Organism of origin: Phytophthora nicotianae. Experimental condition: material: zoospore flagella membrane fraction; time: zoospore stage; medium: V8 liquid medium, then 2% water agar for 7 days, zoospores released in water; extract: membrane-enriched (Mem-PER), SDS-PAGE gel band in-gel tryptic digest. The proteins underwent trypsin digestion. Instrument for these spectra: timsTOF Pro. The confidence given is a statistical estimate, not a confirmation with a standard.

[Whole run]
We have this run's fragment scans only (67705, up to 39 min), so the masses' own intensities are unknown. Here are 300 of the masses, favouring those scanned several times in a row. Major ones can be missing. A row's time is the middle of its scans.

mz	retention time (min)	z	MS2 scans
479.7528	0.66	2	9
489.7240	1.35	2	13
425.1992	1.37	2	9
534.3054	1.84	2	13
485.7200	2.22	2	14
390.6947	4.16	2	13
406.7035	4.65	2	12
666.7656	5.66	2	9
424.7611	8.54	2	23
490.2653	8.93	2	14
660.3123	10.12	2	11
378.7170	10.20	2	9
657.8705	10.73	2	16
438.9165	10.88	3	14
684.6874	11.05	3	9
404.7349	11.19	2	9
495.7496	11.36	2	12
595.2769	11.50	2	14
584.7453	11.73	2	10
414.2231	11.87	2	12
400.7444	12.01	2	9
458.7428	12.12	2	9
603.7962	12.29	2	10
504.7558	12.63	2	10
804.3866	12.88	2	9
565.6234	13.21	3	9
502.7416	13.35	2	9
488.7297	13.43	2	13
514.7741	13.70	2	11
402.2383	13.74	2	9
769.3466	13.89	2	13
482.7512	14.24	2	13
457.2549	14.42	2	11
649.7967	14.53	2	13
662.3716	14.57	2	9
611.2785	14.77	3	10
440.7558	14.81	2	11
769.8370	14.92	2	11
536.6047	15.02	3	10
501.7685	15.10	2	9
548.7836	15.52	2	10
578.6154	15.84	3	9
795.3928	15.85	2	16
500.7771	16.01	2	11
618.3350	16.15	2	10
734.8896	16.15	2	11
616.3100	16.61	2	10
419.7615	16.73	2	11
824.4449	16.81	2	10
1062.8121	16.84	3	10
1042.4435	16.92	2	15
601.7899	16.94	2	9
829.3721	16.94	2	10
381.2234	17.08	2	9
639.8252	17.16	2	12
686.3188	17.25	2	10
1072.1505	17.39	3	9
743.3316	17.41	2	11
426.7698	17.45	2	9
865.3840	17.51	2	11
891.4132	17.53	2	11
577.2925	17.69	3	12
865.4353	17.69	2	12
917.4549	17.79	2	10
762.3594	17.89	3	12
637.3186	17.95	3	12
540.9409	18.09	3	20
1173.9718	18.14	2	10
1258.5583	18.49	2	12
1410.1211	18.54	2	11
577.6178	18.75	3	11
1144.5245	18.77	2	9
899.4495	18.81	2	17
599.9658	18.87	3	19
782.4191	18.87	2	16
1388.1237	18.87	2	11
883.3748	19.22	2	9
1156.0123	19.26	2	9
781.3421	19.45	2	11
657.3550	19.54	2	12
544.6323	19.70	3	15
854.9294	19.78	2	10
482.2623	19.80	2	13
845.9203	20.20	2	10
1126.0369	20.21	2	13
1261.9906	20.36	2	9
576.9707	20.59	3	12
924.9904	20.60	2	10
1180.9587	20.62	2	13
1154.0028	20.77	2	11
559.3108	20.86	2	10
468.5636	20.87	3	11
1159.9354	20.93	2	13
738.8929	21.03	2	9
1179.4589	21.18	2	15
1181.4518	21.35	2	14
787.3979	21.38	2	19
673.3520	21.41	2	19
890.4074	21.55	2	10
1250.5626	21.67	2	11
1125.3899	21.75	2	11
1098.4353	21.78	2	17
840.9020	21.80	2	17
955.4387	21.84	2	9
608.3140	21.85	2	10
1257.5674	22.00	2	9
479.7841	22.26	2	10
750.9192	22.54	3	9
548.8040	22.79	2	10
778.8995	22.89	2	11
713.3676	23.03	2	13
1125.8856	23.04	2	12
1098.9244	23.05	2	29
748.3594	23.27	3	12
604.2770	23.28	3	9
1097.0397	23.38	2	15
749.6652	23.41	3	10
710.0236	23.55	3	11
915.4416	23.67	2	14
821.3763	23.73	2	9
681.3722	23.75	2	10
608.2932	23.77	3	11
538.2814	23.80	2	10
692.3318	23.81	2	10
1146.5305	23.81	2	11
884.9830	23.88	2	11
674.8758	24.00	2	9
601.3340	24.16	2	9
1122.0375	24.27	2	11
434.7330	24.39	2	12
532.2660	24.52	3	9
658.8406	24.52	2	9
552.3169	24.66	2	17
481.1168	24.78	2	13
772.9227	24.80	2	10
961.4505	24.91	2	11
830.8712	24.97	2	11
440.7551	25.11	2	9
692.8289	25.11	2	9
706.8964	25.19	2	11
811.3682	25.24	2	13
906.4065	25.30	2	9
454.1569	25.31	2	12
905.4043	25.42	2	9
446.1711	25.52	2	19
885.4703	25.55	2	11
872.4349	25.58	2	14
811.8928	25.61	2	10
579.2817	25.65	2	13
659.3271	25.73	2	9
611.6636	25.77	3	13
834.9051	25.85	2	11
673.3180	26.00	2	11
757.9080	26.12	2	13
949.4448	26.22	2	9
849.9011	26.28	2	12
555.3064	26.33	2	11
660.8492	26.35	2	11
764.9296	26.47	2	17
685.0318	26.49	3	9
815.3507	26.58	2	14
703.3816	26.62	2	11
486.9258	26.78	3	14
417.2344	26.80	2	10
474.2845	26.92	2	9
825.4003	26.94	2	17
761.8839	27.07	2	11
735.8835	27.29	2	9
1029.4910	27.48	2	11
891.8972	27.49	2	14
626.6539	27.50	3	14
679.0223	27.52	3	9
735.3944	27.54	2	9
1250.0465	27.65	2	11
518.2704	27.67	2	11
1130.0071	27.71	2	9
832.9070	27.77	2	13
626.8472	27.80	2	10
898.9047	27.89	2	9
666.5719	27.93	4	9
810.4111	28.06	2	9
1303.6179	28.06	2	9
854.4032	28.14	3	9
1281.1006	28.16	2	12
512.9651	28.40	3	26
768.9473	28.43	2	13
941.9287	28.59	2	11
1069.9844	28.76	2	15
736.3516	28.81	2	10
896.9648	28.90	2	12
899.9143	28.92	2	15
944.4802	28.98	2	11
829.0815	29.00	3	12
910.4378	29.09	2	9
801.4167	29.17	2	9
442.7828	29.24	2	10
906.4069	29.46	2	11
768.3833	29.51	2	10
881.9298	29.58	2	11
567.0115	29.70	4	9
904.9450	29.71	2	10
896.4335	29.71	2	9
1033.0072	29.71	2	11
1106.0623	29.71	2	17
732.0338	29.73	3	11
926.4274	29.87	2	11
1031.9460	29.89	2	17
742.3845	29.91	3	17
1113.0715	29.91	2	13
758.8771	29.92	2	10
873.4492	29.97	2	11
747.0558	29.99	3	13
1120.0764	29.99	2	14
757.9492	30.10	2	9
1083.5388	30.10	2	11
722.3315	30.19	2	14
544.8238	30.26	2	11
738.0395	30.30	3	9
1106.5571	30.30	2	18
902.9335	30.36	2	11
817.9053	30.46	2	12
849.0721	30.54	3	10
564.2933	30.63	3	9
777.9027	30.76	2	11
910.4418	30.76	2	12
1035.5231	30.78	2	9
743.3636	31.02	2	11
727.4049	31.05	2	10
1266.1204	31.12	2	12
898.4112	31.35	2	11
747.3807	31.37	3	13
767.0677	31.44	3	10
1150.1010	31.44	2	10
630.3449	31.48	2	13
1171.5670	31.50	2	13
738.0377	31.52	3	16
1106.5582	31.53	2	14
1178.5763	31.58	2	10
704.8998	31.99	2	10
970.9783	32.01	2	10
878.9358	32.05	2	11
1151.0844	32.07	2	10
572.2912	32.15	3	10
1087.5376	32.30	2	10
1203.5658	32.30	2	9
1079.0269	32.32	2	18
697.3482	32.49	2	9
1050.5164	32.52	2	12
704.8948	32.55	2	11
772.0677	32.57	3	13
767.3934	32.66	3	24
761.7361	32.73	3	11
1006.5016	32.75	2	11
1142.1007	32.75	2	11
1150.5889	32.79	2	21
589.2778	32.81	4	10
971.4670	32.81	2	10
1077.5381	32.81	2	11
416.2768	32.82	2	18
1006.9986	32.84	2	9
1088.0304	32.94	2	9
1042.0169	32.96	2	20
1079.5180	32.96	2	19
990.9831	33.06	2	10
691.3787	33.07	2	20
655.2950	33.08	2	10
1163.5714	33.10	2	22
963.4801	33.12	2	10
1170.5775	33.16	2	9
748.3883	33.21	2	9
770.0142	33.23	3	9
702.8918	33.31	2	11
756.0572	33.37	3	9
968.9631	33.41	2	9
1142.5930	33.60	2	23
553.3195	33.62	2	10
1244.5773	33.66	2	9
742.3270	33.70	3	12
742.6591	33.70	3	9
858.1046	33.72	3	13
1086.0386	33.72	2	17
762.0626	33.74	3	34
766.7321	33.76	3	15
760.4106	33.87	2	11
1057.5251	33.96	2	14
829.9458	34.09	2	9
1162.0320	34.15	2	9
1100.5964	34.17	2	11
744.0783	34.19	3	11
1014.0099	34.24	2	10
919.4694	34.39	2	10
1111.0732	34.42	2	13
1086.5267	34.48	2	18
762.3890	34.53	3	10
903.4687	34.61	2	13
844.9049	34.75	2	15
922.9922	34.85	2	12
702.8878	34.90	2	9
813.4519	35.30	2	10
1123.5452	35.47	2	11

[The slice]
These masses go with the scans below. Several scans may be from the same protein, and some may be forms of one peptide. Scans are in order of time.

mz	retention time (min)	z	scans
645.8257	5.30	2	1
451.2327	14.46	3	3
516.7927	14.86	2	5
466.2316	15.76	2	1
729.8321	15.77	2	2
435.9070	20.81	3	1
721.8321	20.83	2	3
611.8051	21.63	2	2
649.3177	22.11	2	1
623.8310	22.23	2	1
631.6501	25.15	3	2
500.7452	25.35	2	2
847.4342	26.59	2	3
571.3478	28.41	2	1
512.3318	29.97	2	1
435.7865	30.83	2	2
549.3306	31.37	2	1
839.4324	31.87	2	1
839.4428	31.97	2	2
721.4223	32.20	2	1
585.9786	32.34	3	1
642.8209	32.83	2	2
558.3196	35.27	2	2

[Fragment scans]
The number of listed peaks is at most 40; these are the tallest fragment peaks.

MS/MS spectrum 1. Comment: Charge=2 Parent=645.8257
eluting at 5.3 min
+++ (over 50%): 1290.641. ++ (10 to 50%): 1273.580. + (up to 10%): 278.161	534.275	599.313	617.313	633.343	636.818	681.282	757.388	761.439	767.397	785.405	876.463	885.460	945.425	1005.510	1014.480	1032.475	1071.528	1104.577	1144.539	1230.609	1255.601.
Marked peaks: y4 (534.275), y5 (633.343), y6 (761.439), y7 (876.463), y8 (1005.510), y9 (1104.577), y10 2+ (617.313), b10 (1144.539), prec-H2O 2+ (636.818), prec (1290.641)
Peptide call: GEVEDKVQQMK
Certainty: 99%

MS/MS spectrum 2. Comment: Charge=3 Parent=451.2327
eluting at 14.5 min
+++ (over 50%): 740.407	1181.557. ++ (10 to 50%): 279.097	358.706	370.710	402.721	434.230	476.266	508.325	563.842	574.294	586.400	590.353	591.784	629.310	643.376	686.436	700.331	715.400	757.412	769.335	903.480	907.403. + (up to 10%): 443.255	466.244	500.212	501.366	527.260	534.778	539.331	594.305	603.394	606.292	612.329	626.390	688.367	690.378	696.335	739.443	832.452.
Marked peaks: none
Peptide call: no reliable match

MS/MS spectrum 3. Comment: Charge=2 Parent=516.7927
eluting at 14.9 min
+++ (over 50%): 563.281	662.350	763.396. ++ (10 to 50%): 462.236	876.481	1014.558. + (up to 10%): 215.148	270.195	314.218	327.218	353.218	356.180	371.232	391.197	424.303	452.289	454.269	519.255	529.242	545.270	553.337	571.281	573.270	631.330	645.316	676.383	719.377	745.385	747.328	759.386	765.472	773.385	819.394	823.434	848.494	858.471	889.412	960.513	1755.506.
Marked peaks: y3 (391.197), y4 (462.236), y5 (563.281), y6 (662.350), y7 (763.396), y8 (876.481), b4 (371.232), b9 (858.471), y5-H2O (545.270), y6-NH3 (645.316), y7-H2O (745.385), b4-H2O (353.218), b5-H2O (452.289), b6-H2O (553.337)
Peptide call: GVLTVTASER
Certainty: 99%

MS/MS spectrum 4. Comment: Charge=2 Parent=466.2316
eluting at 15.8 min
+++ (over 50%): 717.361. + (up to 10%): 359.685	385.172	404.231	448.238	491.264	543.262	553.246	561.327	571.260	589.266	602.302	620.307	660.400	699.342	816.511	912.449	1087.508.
Marked peaks: y3 (404.231), y4 (491.264), y5 (620.307), y6 (717.361), y5-H2O (602.302), y6-H2O (699.342), int(PESA) (385.172)
Peptide call: DVPESAWK
Certainty: 99%

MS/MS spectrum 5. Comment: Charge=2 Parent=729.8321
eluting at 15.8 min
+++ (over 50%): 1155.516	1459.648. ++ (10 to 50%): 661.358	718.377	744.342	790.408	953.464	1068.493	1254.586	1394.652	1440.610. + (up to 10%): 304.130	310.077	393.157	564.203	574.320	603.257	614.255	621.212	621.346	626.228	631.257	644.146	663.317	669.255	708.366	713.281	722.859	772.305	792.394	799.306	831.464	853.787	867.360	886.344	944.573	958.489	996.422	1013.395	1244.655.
Marked peaks: y6 (574.320), y7 (661.358), y8 (790.408), y9 (953.464), y10 (1068.493), y11 (1155.516), y12 (1254.586), b3 (304.130), b6 (669.255), b10 (1013.395)
Peptide call: GM(ox)VSDYESGAEGLK
Certainty: 99%

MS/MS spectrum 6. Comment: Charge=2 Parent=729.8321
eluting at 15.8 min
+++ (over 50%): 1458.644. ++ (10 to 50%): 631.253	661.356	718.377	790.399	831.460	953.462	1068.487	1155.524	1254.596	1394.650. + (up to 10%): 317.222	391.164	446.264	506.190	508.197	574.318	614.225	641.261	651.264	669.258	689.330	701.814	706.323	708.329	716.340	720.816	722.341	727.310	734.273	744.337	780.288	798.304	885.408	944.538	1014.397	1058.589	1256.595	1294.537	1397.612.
The same precursor as scan 5 and at about the same time. Recurring here: that scan's b6, y6, y7, y8, y9, y10, y11 and y12.
Marked peaks: y3 (317.222), y4 (446.264), y6 (574.318), y7 (661.356), y8 (790.399), y9 (953.462), y10 (1068.487), y11 (1155.524), y12 (1254.596), b4 (391.164), b5 (506.190), b6 (669.258), b7 (798.304), b7-H2O (780.288), b13-H2O (1294.537), a6 (641.261), prec-H2O 2+ (720.816), prec (1458.644)
Peptide call: GM(ox)VSDYESGAEGLK
Certainty: 99%

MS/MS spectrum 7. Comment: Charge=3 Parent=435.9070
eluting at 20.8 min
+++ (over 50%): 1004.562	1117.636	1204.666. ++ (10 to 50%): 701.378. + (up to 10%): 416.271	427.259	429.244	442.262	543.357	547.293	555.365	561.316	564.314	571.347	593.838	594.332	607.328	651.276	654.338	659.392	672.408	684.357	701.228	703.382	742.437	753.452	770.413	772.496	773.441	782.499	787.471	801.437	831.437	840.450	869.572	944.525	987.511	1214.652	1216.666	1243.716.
Marked peaks: y6 (701.378), y7 2+ (429.244), y9 (1117.636), y10 (1204.666), y6-NH3 (684.357), y7-NH3 (840.450), y10-H2O 2+ (593.838)
Peptide call: TSIFRPGMLQR
Certainty: 98%

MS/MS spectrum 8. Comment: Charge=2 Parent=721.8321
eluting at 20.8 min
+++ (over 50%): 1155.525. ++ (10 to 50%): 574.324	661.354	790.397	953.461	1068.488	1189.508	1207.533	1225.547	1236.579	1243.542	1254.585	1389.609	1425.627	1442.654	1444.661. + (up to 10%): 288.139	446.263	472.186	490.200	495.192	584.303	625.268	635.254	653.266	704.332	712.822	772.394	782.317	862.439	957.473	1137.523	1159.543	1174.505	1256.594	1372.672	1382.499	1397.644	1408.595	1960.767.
Against scan 5, this peptide measures about 16.00 Da lighter. The peaks in common include that scan's y6, y7, y8, y9, y10, y11 and y12. Moved by the same mass: scan 5's b6 to 653.266.
Marked peaks: y4 (446.263), y6 (574.324), y7 (661.354), y8 (790.397), y9 (953.461), y10 (1068.488), y11 (1155.525), y12 (1254.585), b3 (288.139), b5 (490.200), b6 (653.266), y8-H2O (772.394), y11-H2O (1137.523), y12-H2O (1236.579), b5-H2O (472.186), b6-H2O (635.254), a6 (625.268), prec-H2O 2+ (712.822), prec (1442.654)
Peptide call: GMVSDYESGAEGLK
Certainty: 99%

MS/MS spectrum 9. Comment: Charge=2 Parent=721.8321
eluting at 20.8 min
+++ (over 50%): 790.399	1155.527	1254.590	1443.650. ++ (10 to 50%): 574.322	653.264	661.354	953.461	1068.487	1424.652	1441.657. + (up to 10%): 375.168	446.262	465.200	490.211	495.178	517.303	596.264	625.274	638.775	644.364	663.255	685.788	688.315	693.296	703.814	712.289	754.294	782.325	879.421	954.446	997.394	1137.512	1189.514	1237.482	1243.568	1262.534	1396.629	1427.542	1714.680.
The same precursor as scan 8 and at about the same time. The peaks in common include that scan's y4, y6, y7, y8, y9, y10, y11 and y12.
Marked peaks: y4 (446.262), y5 (517.303), y6 (574.322), y7 (661.354), y8 (790.399), y9 (953.461), y10 (1068.487), y11 (1155.527), y12 (1254.590), b4 (375.168), b6 (653.264), b10 (997.394), y11-H2O (1137.512), int(VSDY) (465.200), int(SDYE) (495.178)
Peptide call: GMVSDYESGAEGLK
Certainty: 99%

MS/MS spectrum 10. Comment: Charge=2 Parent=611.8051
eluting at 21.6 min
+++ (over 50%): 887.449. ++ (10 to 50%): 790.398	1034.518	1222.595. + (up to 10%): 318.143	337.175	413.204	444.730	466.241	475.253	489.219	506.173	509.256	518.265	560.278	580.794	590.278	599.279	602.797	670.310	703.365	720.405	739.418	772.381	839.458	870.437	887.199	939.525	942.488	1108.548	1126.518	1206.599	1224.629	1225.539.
Marked peaks: y5 (475.253), y6 (590.278), y7 (703.365), y8 (790.398), y9 (887.449), y10 (1034.518), y8-H2O (772.381), b3-H2O (318.143), prec-H2O 2+ (602.797), prec (1222.595), int(PSLD) (413.204)
Peptide call: STFPSLDGEAAK
Certainty: 99%

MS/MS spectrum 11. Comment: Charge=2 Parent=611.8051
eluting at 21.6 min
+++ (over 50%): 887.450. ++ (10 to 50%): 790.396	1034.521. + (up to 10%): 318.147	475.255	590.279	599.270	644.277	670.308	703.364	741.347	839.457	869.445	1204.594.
Same precursor as scan 10 and at about the same time. Shared peaks include that scan's y5, y6, y7, y8, y9 and y10.
Marked peaks: y5 (475.255), y6 (590.279), y7 (703.364), y8 (790.396), y9 (887.450), y10 (1034.521), y9-H2O (869.445), b3-H2O (318.147), int(PSLDGE) (599.270)
Peptide call: STFPSLDGEAAK
Certainty: 99%

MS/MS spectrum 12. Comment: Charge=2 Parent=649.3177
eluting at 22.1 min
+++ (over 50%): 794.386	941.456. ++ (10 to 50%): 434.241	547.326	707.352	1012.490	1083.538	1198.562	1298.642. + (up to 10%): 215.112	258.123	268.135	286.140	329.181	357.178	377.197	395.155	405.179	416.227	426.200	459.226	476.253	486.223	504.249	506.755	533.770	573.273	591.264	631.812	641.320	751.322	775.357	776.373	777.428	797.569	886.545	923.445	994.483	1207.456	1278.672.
Marked peaks: y4 (434.241), y5 (547.326), y6 (707.352), y7 (794.386), y8 (941.456), y9 (1012.490), y9 2+ (506.755), y10 (1083.538), y11 (1198.562), b3 (286.140), b4 (357.178), b5 (504.249), b7 (751.322), y4-H2O (416.227), y7-H2O (776.373), y8-H2O (923.445), y9-H2O (994.483), y11-NH3 2+ (591.264), b3-H2O (268.135), b6-H2O (573.273), a5 (476.253), int(DAAF) (405.179)
Peptide call: VDAAFSC(cam)LGTTR
Certainty: 99%

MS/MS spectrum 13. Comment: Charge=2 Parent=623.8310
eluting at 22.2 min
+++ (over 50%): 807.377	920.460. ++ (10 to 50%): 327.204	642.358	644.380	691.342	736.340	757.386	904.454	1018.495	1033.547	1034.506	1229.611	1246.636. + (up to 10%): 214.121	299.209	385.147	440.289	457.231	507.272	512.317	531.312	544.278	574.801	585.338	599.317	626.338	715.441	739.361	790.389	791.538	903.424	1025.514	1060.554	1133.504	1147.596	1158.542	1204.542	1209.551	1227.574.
Marked peaks: y4 (507.272), y6 (736.340), y7 (807.377), y8 (920.460), y9 (1033.547), y10 (1147.596), b2 (214.121), b3 (327.204), b4 (440.289), a3 (299.209)
Peptide call: VNIIANDQGFR
Certainty: 99%
Likely interfering peptide: LDNFDGPEIAR [z=2] - y5 (585.338), y6 (642.358), y7 (757.386), y8 (904.454), y9 (1018.495)

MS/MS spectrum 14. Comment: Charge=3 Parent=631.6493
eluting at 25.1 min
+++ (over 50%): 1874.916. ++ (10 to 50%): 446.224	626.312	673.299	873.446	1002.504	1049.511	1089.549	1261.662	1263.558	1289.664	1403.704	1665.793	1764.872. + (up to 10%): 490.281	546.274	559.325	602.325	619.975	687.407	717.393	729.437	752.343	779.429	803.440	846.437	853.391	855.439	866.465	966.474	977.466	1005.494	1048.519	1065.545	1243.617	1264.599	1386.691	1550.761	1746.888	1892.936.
Marked peaks: y4 (446.224), y6 (687.407), y9 (1002.504), y10 (1089.549), y12 (1289.664), y13 (1403.704), y14 (1550.761), y15 (1665.793), y16 (1764.872), y13-NH3 (1386.691), y16-H2O (1746.888), b6-H2O (673.299), prec (1892.936)
Peptide call: QVDFNSLSEADIKPSDK
Certainty: 99%

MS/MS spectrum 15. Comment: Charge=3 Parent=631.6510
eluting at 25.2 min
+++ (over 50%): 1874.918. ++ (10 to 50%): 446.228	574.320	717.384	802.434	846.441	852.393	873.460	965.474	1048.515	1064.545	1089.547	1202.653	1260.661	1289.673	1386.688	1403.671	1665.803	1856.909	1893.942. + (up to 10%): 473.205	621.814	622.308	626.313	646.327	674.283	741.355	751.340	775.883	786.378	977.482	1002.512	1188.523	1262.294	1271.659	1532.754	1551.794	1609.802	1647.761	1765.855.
The same precursor as scan 14 and at about the same time. Recurring here: that scan's y4, y9, y10, y12 and y15.
Marked peaks: y4 (446.228), y5 (574.320), y7 (802.434), y8 (873.460), y9 (1002.512), y10 (1089.547), y12 (1289.673), y14 2+ (775.883), y15 (1665.803), y12-H2O (1271.659), y13-NH3 (1386.688), y14-H2O (1532.754), b4-NH3 (473.205), b6-NH3 (674.283), b7-H2O (786.378), b11-H2O (1188.523)
Peptide call: QVDFNSLSEADIKPSDK
Certainty: 99%

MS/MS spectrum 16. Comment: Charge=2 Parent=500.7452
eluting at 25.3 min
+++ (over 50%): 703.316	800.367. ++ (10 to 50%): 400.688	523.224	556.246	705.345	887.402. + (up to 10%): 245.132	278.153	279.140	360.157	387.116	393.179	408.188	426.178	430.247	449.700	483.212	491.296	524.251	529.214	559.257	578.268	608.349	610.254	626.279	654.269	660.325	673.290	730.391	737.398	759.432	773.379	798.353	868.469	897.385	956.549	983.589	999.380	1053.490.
Marked peaks: y2 (278.153), y3 (393.179), y4 (556.246), y5 (703.316), y6 (800.367), y6 2+ (400.688), y7 (887.402), int(PFYD) (523.224)
Peptide call: LSPFYDMK
Certainty: 99%

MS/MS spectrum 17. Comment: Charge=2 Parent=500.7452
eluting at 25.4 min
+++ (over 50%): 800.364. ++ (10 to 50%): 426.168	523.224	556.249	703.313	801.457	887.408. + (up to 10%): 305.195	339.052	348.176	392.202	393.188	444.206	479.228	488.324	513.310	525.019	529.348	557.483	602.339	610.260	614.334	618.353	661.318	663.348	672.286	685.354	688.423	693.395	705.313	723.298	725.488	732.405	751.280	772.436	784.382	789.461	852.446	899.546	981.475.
The same precursor as scan 16 and at about the same time. Recurring here: that scan's y3, y4, y5, y6 and y7.
Marked peaks: y3 (393.188), y4 (556.249), y5 (703.313), y6 (800.364), y7 (887.408), y7 2+ (444.206), b6-H2O (705.313), int(FYD) (426.168), int(PFYD) (523.224)
Peptide call: LSPFYDMK
Certainty: 99%

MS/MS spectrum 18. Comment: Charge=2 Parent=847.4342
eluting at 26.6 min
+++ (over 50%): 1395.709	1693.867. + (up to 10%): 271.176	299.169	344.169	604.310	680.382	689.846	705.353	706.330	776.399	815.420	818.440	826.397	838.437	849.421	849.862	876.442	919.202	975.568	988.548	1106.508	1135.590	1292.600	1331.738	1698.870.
Marked peaks: y6 (604.310), y7 (705.353), y8 (818.440), y10 (988.548), y11 (1135.590), y13 (1395.709), y15 2+ (776.399), b4 (299.169), b7 (706.330), b9 (876.442), y13-NH3 2+ (689.846), a4 (271.176), prec-H2O 2+ (838.437), prec (1693.867)
Peptide call: AAGVPYM(ox)GLLTSQGANK
Certainty: 90%

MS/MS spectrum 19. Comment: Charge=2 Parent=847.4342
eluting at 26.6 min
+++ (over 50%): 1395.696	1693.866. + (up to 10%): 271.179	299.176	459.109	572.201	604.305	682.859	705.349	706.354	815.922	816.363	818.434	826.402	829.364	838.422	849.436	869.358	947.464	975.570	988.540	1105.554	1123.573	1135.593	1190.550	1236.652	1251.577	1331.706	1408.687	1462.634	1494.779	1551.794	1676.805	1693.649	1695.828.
Same precursor as scan 18 and at about the same time. Recurring here: that scan's b4, y6, y7, y8, y10, y11 and y13.
Marked peaks: y6 (604.305), y7 (705.349), y8 (818.434), y10 (988.540), y11 (1135.593), y13 (1395.696), y14 (1494.779), y15 (1551.794), b4 (299.176), y13-CH4SO (1331.706), a4 (271.179), prec-H2O 2+ (838.422), prec (1693.866)
Peptide call: AAGVPYM(ox)GLLTSQGANK
Certainty: 99%

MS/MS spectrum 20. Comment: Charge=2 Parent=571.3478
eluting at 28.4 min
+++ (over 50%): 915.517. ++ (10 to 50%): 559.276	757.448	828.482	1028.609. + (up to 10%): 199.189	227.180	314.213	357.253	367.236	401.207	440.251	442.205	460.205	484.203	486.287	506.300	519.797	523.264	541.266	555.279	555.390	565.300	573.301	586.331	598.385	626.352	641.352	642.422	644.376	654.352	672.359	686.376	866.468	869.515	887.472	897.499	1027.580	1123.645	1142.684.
Marked peaks: y3 (357.253), y5 (555.390), y6 (642.422), y7 (757.448), y8 (828.482), y9 (915.517), y10 (1028.609), b2 (227.180), b3 (314.213), b7 (686.376), y9-H2O (897.499), y10-NH3 2+ (506.300), b4-H2O (367.236), int(DSVV) (401.207)
Peptide call: LLSADSVVLPK
Certainty: 99%

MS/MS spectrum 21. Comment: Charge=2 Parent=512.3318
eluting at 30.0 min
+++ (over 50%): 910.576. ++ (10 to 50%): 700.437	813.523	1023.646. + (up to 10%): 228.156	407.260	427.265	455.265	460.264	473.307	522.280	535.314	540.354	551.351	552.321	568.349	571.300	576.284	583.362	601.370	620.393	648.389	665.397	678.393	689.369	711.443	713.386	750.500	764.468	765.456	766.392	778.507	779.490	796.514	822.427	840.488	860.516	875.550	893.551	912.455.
Marked peaks: y4 (473.307), y5 (601.370), y6 (700.437), y7 (813.523), y7 2+ (407.260), y8 (910.576), b5 (551.351), b6 (665.397), y8-NH3 (893.551), b8-NH3 (860.516), int(LVQN) (455.265)
Peptide call: IPLVQNLVK
Certainty: 99%

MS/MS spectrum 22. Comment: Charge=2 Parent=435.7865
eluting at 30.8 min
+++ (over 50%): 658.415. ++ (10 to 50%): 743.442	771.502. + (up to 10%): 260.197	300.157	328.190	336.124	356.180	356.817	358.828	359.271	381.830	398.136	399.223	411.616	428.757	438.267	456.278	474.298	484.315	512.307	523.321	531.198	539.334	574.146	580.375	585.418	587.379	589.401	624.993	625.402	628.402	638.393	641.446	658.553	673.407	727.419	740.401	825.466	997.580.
Marked peaks: y2 (260.197), y3 (359.271), y4 (474.298), y5 (587.379), y6 (658.415), y7 (771.502), b5 (512.307), y4-H2O (456.278), a5 (484.315), int(ALD) (300.157), int(LDV) (328.190), int(ALDV) (399.223)
Peptide call: VLALDVLK
Certainty: 99%

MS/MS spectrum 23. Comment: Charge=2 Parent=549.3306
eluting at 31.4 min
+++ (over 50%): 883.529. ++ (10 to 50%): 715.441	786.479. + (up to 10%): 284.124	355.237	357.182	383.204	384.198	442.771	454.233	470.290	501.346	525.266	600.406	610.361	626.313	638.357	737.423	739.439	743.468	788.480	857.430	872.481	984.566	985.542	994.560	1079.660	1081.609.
Marked peaks: y5 (501.346), y6 (600.406), y7 (715.441), y8 (786.479), y9 (883.529), y10 (984.566), int(PAD) (284.124), int(VAAI) (355.237), int(ADVA) (357.182), int(PADVA) (454.233)
Peptide call: LTPADVAAIVK
Certainty: 99%

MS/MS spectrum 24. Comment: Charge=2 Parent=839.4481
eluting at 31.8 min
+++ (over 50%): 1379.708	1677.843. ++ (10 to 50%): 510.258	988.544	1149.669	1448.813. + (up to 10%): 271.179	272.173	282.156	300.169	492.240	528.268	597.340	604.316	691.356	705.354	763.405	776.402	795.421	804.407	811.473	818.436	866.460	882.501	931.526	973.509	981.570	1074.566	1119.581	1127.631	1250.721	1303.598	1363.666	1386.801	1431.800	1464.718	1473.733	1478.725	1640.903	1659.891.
Against scan 18, the neutral mass is about 15.97 Da lighter. The peaks in common include scan 18's y6, y7, y8 and y10. Moved by the same mass: scan 18's y13 to 1379.708.
Marked peaks: y6 (604.316), y7 (705.354), y8 (818.436), y9 (931.526), y10 (988.544), y11 (1119.581), y13 (1379.708), b10 (973.509), b11 (1074.566)
Peptide call: AAGVPYMGLLTSQGANK
Certainty: 90%

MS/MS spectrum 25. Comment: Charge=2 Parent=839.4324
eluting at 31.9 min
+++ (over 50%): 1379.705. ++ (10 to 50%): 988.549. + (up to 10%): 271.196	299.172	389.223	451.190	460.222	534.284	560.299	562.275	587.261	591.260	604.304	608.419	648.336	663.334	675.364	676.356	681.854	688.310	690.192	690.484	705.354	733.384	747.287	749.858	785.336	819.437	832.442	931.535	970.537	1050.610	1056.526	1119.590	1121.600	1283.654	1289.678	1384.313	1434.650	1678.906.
Same precursor as scan 24 and at about the same time. Shared peaks include scan 24's y6, y7, y9, y10, y11 and y13.
Marked peaks: y4 (389.223), y6 (604.304), y7 (705.354), y9 (931.535), y10 (988.549), y11 (1119.590), y11 2+ (560.299), y13 (1379.705), b4 (299.172), b13 (1289.678), y10-H2O (970.537), y13-NH3 2+ (681.854), int(PYMGL) (562.275)
Peptide call: AAGVPYMGLLTSQGANK
Certainty: 90%

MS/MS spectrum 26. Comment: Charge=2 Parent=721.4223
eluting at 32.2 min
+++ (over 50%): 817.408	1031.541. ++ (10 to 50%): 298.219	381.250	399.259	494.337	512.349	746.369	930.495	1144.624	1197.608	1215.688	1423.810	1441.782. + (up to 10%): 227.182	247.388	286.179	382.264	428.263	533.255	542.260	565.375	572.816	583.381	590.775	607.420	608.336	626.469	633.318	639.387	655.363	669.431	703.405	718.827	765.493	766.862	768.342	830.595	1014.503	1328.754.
Marked peaks: y5 (533.255), y7 (746.369), y8 (817.408), y9 (930.495), y10 (1031.541), y11 (1144.624), y11 2+ (572.816), y12 2+ (608.336), y13 (1328.754), b5 (512.349), y10-NH3 (1014.503), b5-H2O (494.337), b6-H2O (607.420), int(ALT) (286.179), int(LALT) (399.259)
Peptide call: ILALTIANVDAAEK
Certainty: 99%

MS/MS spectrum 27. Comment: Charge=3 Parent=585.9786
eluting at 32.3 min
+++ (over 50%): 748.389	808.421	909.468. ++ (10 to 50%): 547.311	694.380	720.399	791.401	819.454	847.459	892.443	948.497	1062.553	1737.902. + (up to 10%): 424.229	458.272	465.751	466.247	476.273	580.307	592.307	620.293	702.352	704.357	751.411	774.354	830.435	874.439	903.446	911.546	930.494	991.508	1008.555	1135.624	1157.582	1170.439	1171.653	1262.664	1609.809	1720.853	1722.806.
Marked peaks: y4 (476.273), y5 (547.311), y6 (694.380), y7 (808.421), y8 (909.468), b6 (748.389), b7 (847.459), b7 2+ (424.229), b8 (948.497), b9 (1062.553), b14 (1609.809), y7-NH3 (791.401), y8-NH3 (892.443), y9-NH3 (991.508), b7-NH3 (830.435), b8-H2O (930.494), b8-H2O 2+ (465.751), b8-NH3 2+ (466.247), a6 (720.399), prec-NH3 3+ (580.307)
Peptide call: KVDLEYVTNFAELSK
Certainty: 99%

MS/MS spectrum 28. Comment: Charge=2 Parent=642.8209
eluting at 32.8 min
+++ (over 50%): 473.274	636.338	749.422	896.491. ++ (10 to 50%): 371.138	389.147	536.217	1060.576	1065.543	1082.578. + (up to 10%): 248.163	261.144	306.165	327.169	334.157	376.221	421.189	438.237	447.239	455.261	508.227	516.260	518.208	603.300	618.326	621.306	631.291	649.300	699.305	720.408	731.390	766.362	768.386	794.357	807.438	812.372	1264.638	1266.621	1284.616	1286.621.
Marked peaks: y2 (248.163), y3 (376.221), y4 (473.274), y5 (636.338), y6 (749.422), y7 (896.491), y8 (1082.578), b3 (389.147), b4 (536.217), b5 (649.300), b6 (812.372), y4-H2O (455.261), y5-H2O (618.326), y8-NH3 (1065.543), b3-H2O (371.138), b4-H2O (518.208), b5-H2O (631.291), b6-H2O (794.357), a5 (621.306), int(PQT) (327.169), int(WF) (334.157), int(SWF) (421.189), int(WFL) (447.239)
Peptide call: DSWFLYPQTK
Certainty: 99%

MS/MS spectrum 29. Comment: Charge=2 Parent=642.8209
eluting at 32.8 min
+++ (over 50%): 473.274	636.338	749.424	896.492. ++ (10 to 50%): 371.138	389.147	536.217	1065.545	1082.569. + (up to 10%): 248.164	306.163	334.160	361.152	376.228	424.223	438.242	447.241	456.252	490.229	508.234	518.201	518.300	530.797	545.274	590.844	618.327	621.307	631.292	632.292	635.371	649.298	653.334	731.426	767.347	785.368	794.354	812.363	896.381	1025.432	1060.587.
Same precursor as scan 28 and at about the same time. Recurring here: that scan's b5, b6, y2, y4, y5, y6, y7 and y8.
Marked peaks: y2 (248.164), y4 (473.274), y5 (636.338), y6 (749.424), y7 (896.492), y8 (1082.569), b3 (389.147), b4 (536.217), b5 (649.298), b6 (812.363), y4-NH3 (456.252), y5-H2O (618.327), y8-NH3 (1065.545), b3-H2O (371.138), b4-H2O (518.201), b5-H2O (631.292), b6-H2O (794.354), a3 (361.152), a5 (621.307), int(FLY) (424.223), int(WFL) (447.241), int(YPQT) (490.229)
Peptide call: DSWFLYPQTK
Certainty: 99%

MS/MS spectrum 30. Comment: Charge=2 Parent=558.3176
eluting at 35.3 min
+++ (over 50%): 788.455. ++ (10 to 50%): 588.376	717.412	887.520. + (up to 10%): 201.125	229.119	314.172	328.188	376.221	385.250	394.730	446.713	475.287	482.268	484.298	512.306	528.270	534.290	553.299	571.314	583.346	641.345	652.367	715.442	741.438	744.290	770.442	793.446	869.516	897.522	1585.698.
Marked peaks: y4 (376.221), y5 (475.287), y6 (588.376), y7 (717.412), y8 (788.455), y8 2+ (394.730), y9 (887.520), b2 (229.119), b3 (328.188), b5 (528.270), b6 (641.345), y8-H2O (770.442), y9-H2O (869.516), b8-H2O (793.446), a2 (201.125), int(AEL) (314.172)
Peptide call: DLVAELVASAK
Certainty: 99%

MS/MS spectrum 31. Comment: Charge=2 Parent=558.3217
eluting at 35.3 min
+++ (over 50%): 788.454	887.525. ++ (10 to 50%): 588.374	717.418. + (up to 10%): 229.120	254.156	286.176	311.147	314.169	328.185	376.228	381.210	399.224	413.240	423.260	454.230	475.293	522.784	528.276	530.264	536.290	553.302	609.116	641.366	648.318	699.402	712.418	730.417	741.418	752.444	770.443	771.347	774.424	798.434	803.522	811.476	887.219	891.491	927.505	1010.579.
Same precursor as scan 30 and at about the same time. The peaks in common include scan 30's b2, b3, b5, y5, y6, y7, y8 and y9.
Marked peaks: y5 (475.293), y6 (588.374), y7 (717.418), y8 (788.454), y9 (887.525), b2 (229.120), b3 (328.185), b4 (399.224), b5 (528.276), y6-NH3 2+ (286.176), y7-H2O (699.402), y8-H2O (770.443), b4-H2O (381.210), int(LVAE) (413.240)
Peptide call: DLVAELVASAK
Certainty: 99%

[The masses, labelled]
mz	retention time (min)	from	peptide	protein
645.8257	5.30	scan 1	GEVEDKVQQMK	Oxidoreductase HTATIP2 (W2GII6)
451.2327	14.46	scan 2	unknown	-
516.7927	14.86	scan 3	GVLTVTASER	Hsp70-like protein (W2NJ53)
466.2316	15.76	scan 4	DVPESAWK	Oxidoreductase HTATIP2 (W2GII6)
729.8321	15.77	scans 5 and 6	GM(ox)VSDYESGAEGLK	Oxidoreductase HTATIP2 (W2GII6)
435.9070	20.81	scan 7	TSIFRPGMLQR	Oxidoreductase HTATIP2 (W2GII6)
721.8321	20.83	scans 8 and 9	GMVSDYESGAEGLK	Oxidoreductase HTATIP2 (W2GII6)
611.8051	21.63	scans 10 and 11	STFPSLDGEAAK	Oxidoreductase HTATIP2 (W2GII6)
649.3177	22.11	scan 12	VDAAFSC(cam)LGTTR	Oxidoreductase HTATIP2 (W2GII6)
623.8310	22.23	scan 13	VNIIANDQGFR	Hsp70-like protein (W2NJ53)
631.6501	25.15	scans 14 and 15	QVDFNSLSEADIKPSDK	Oxidoreductase HTATIP2 (W2GII6)
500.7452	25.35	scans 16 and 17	LSPFYDMK	Peptidase M20 dimerisation domain-containing protein (W2M3P5)
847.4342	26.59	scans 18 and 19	AAGVPYM(ox)GLLTSQGANK	Oxidoreductase HTATIP2 (W2GII6)
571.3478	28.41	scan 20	LLSADSVVLPK	Importin subunit alpha (W2P2Q2)
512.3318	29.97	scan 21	IPLVQNLVK	Hsp70-like protein (W2NJ53)
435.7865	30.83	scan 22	VLALDVLK	Importin subunit alpha (W2P2Q2)
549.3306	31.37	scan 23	LTPADVAAIVK	Hsp70-like protein (W2NJ53)
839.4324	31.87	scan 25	AAGVPYMGLLTSQGANK	Oxidoreductase HTATIP2 (W2GII6)
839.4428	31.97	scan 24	AAGVPYMGLLTSQGANK	Oxidoreductase HTATIP2 (W2GII6)
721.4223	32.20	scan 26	ILALTIANVDAAEK	Peptidase M20 dimerisation domain-containing protein (W2M3P5)
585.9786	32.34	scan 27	KVDLEYVTNFAELSK	Oxidoreductase HTATIP2 (W2GII6)
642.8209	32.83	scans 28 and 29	DSWFLYPQTK	Oxidoreductase HTATIP2 (W2GII6)
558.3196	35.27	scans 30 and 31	DLVAELVASAK	Oxidoreductase HTATIP2 (W2GII6)

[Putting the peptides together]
- Scans 1, 4, 5, 6, 7, 8, 9, 10, 11, 12, 14, 15, 18, 19, 24, 25, 27, 28, 29, 30 and 31: 11 peptides of Oxidoreductase HTATIP2 (AM587_10003083, W2GII6). These scans cover residues 18-28, 39-58, 65-93, 104-156, 160-170 and 199-212 of its 223 residues.
- Scans 3, 13, 21 and 23: 4 peptides of Hsp70-like protein (L914_06845, W2NJ53). These scans cover residues 23-33, 342-350, 485-494 and 510-520 of its 569 residues.
- Scans 16, 17 and 26: 2 peptides of Peptidase M20 dimerisation domain-containing protein (L917_00327, W2M3P5). These scans cover residues 330-337 and 464-477 of its 477 residues.
- Scans 20 and 22: 2 peptides of Importin subunit alpha (L914_02157, W2P2Q2). These scans cover residues 340-350 and 431-438 of its 559 residues.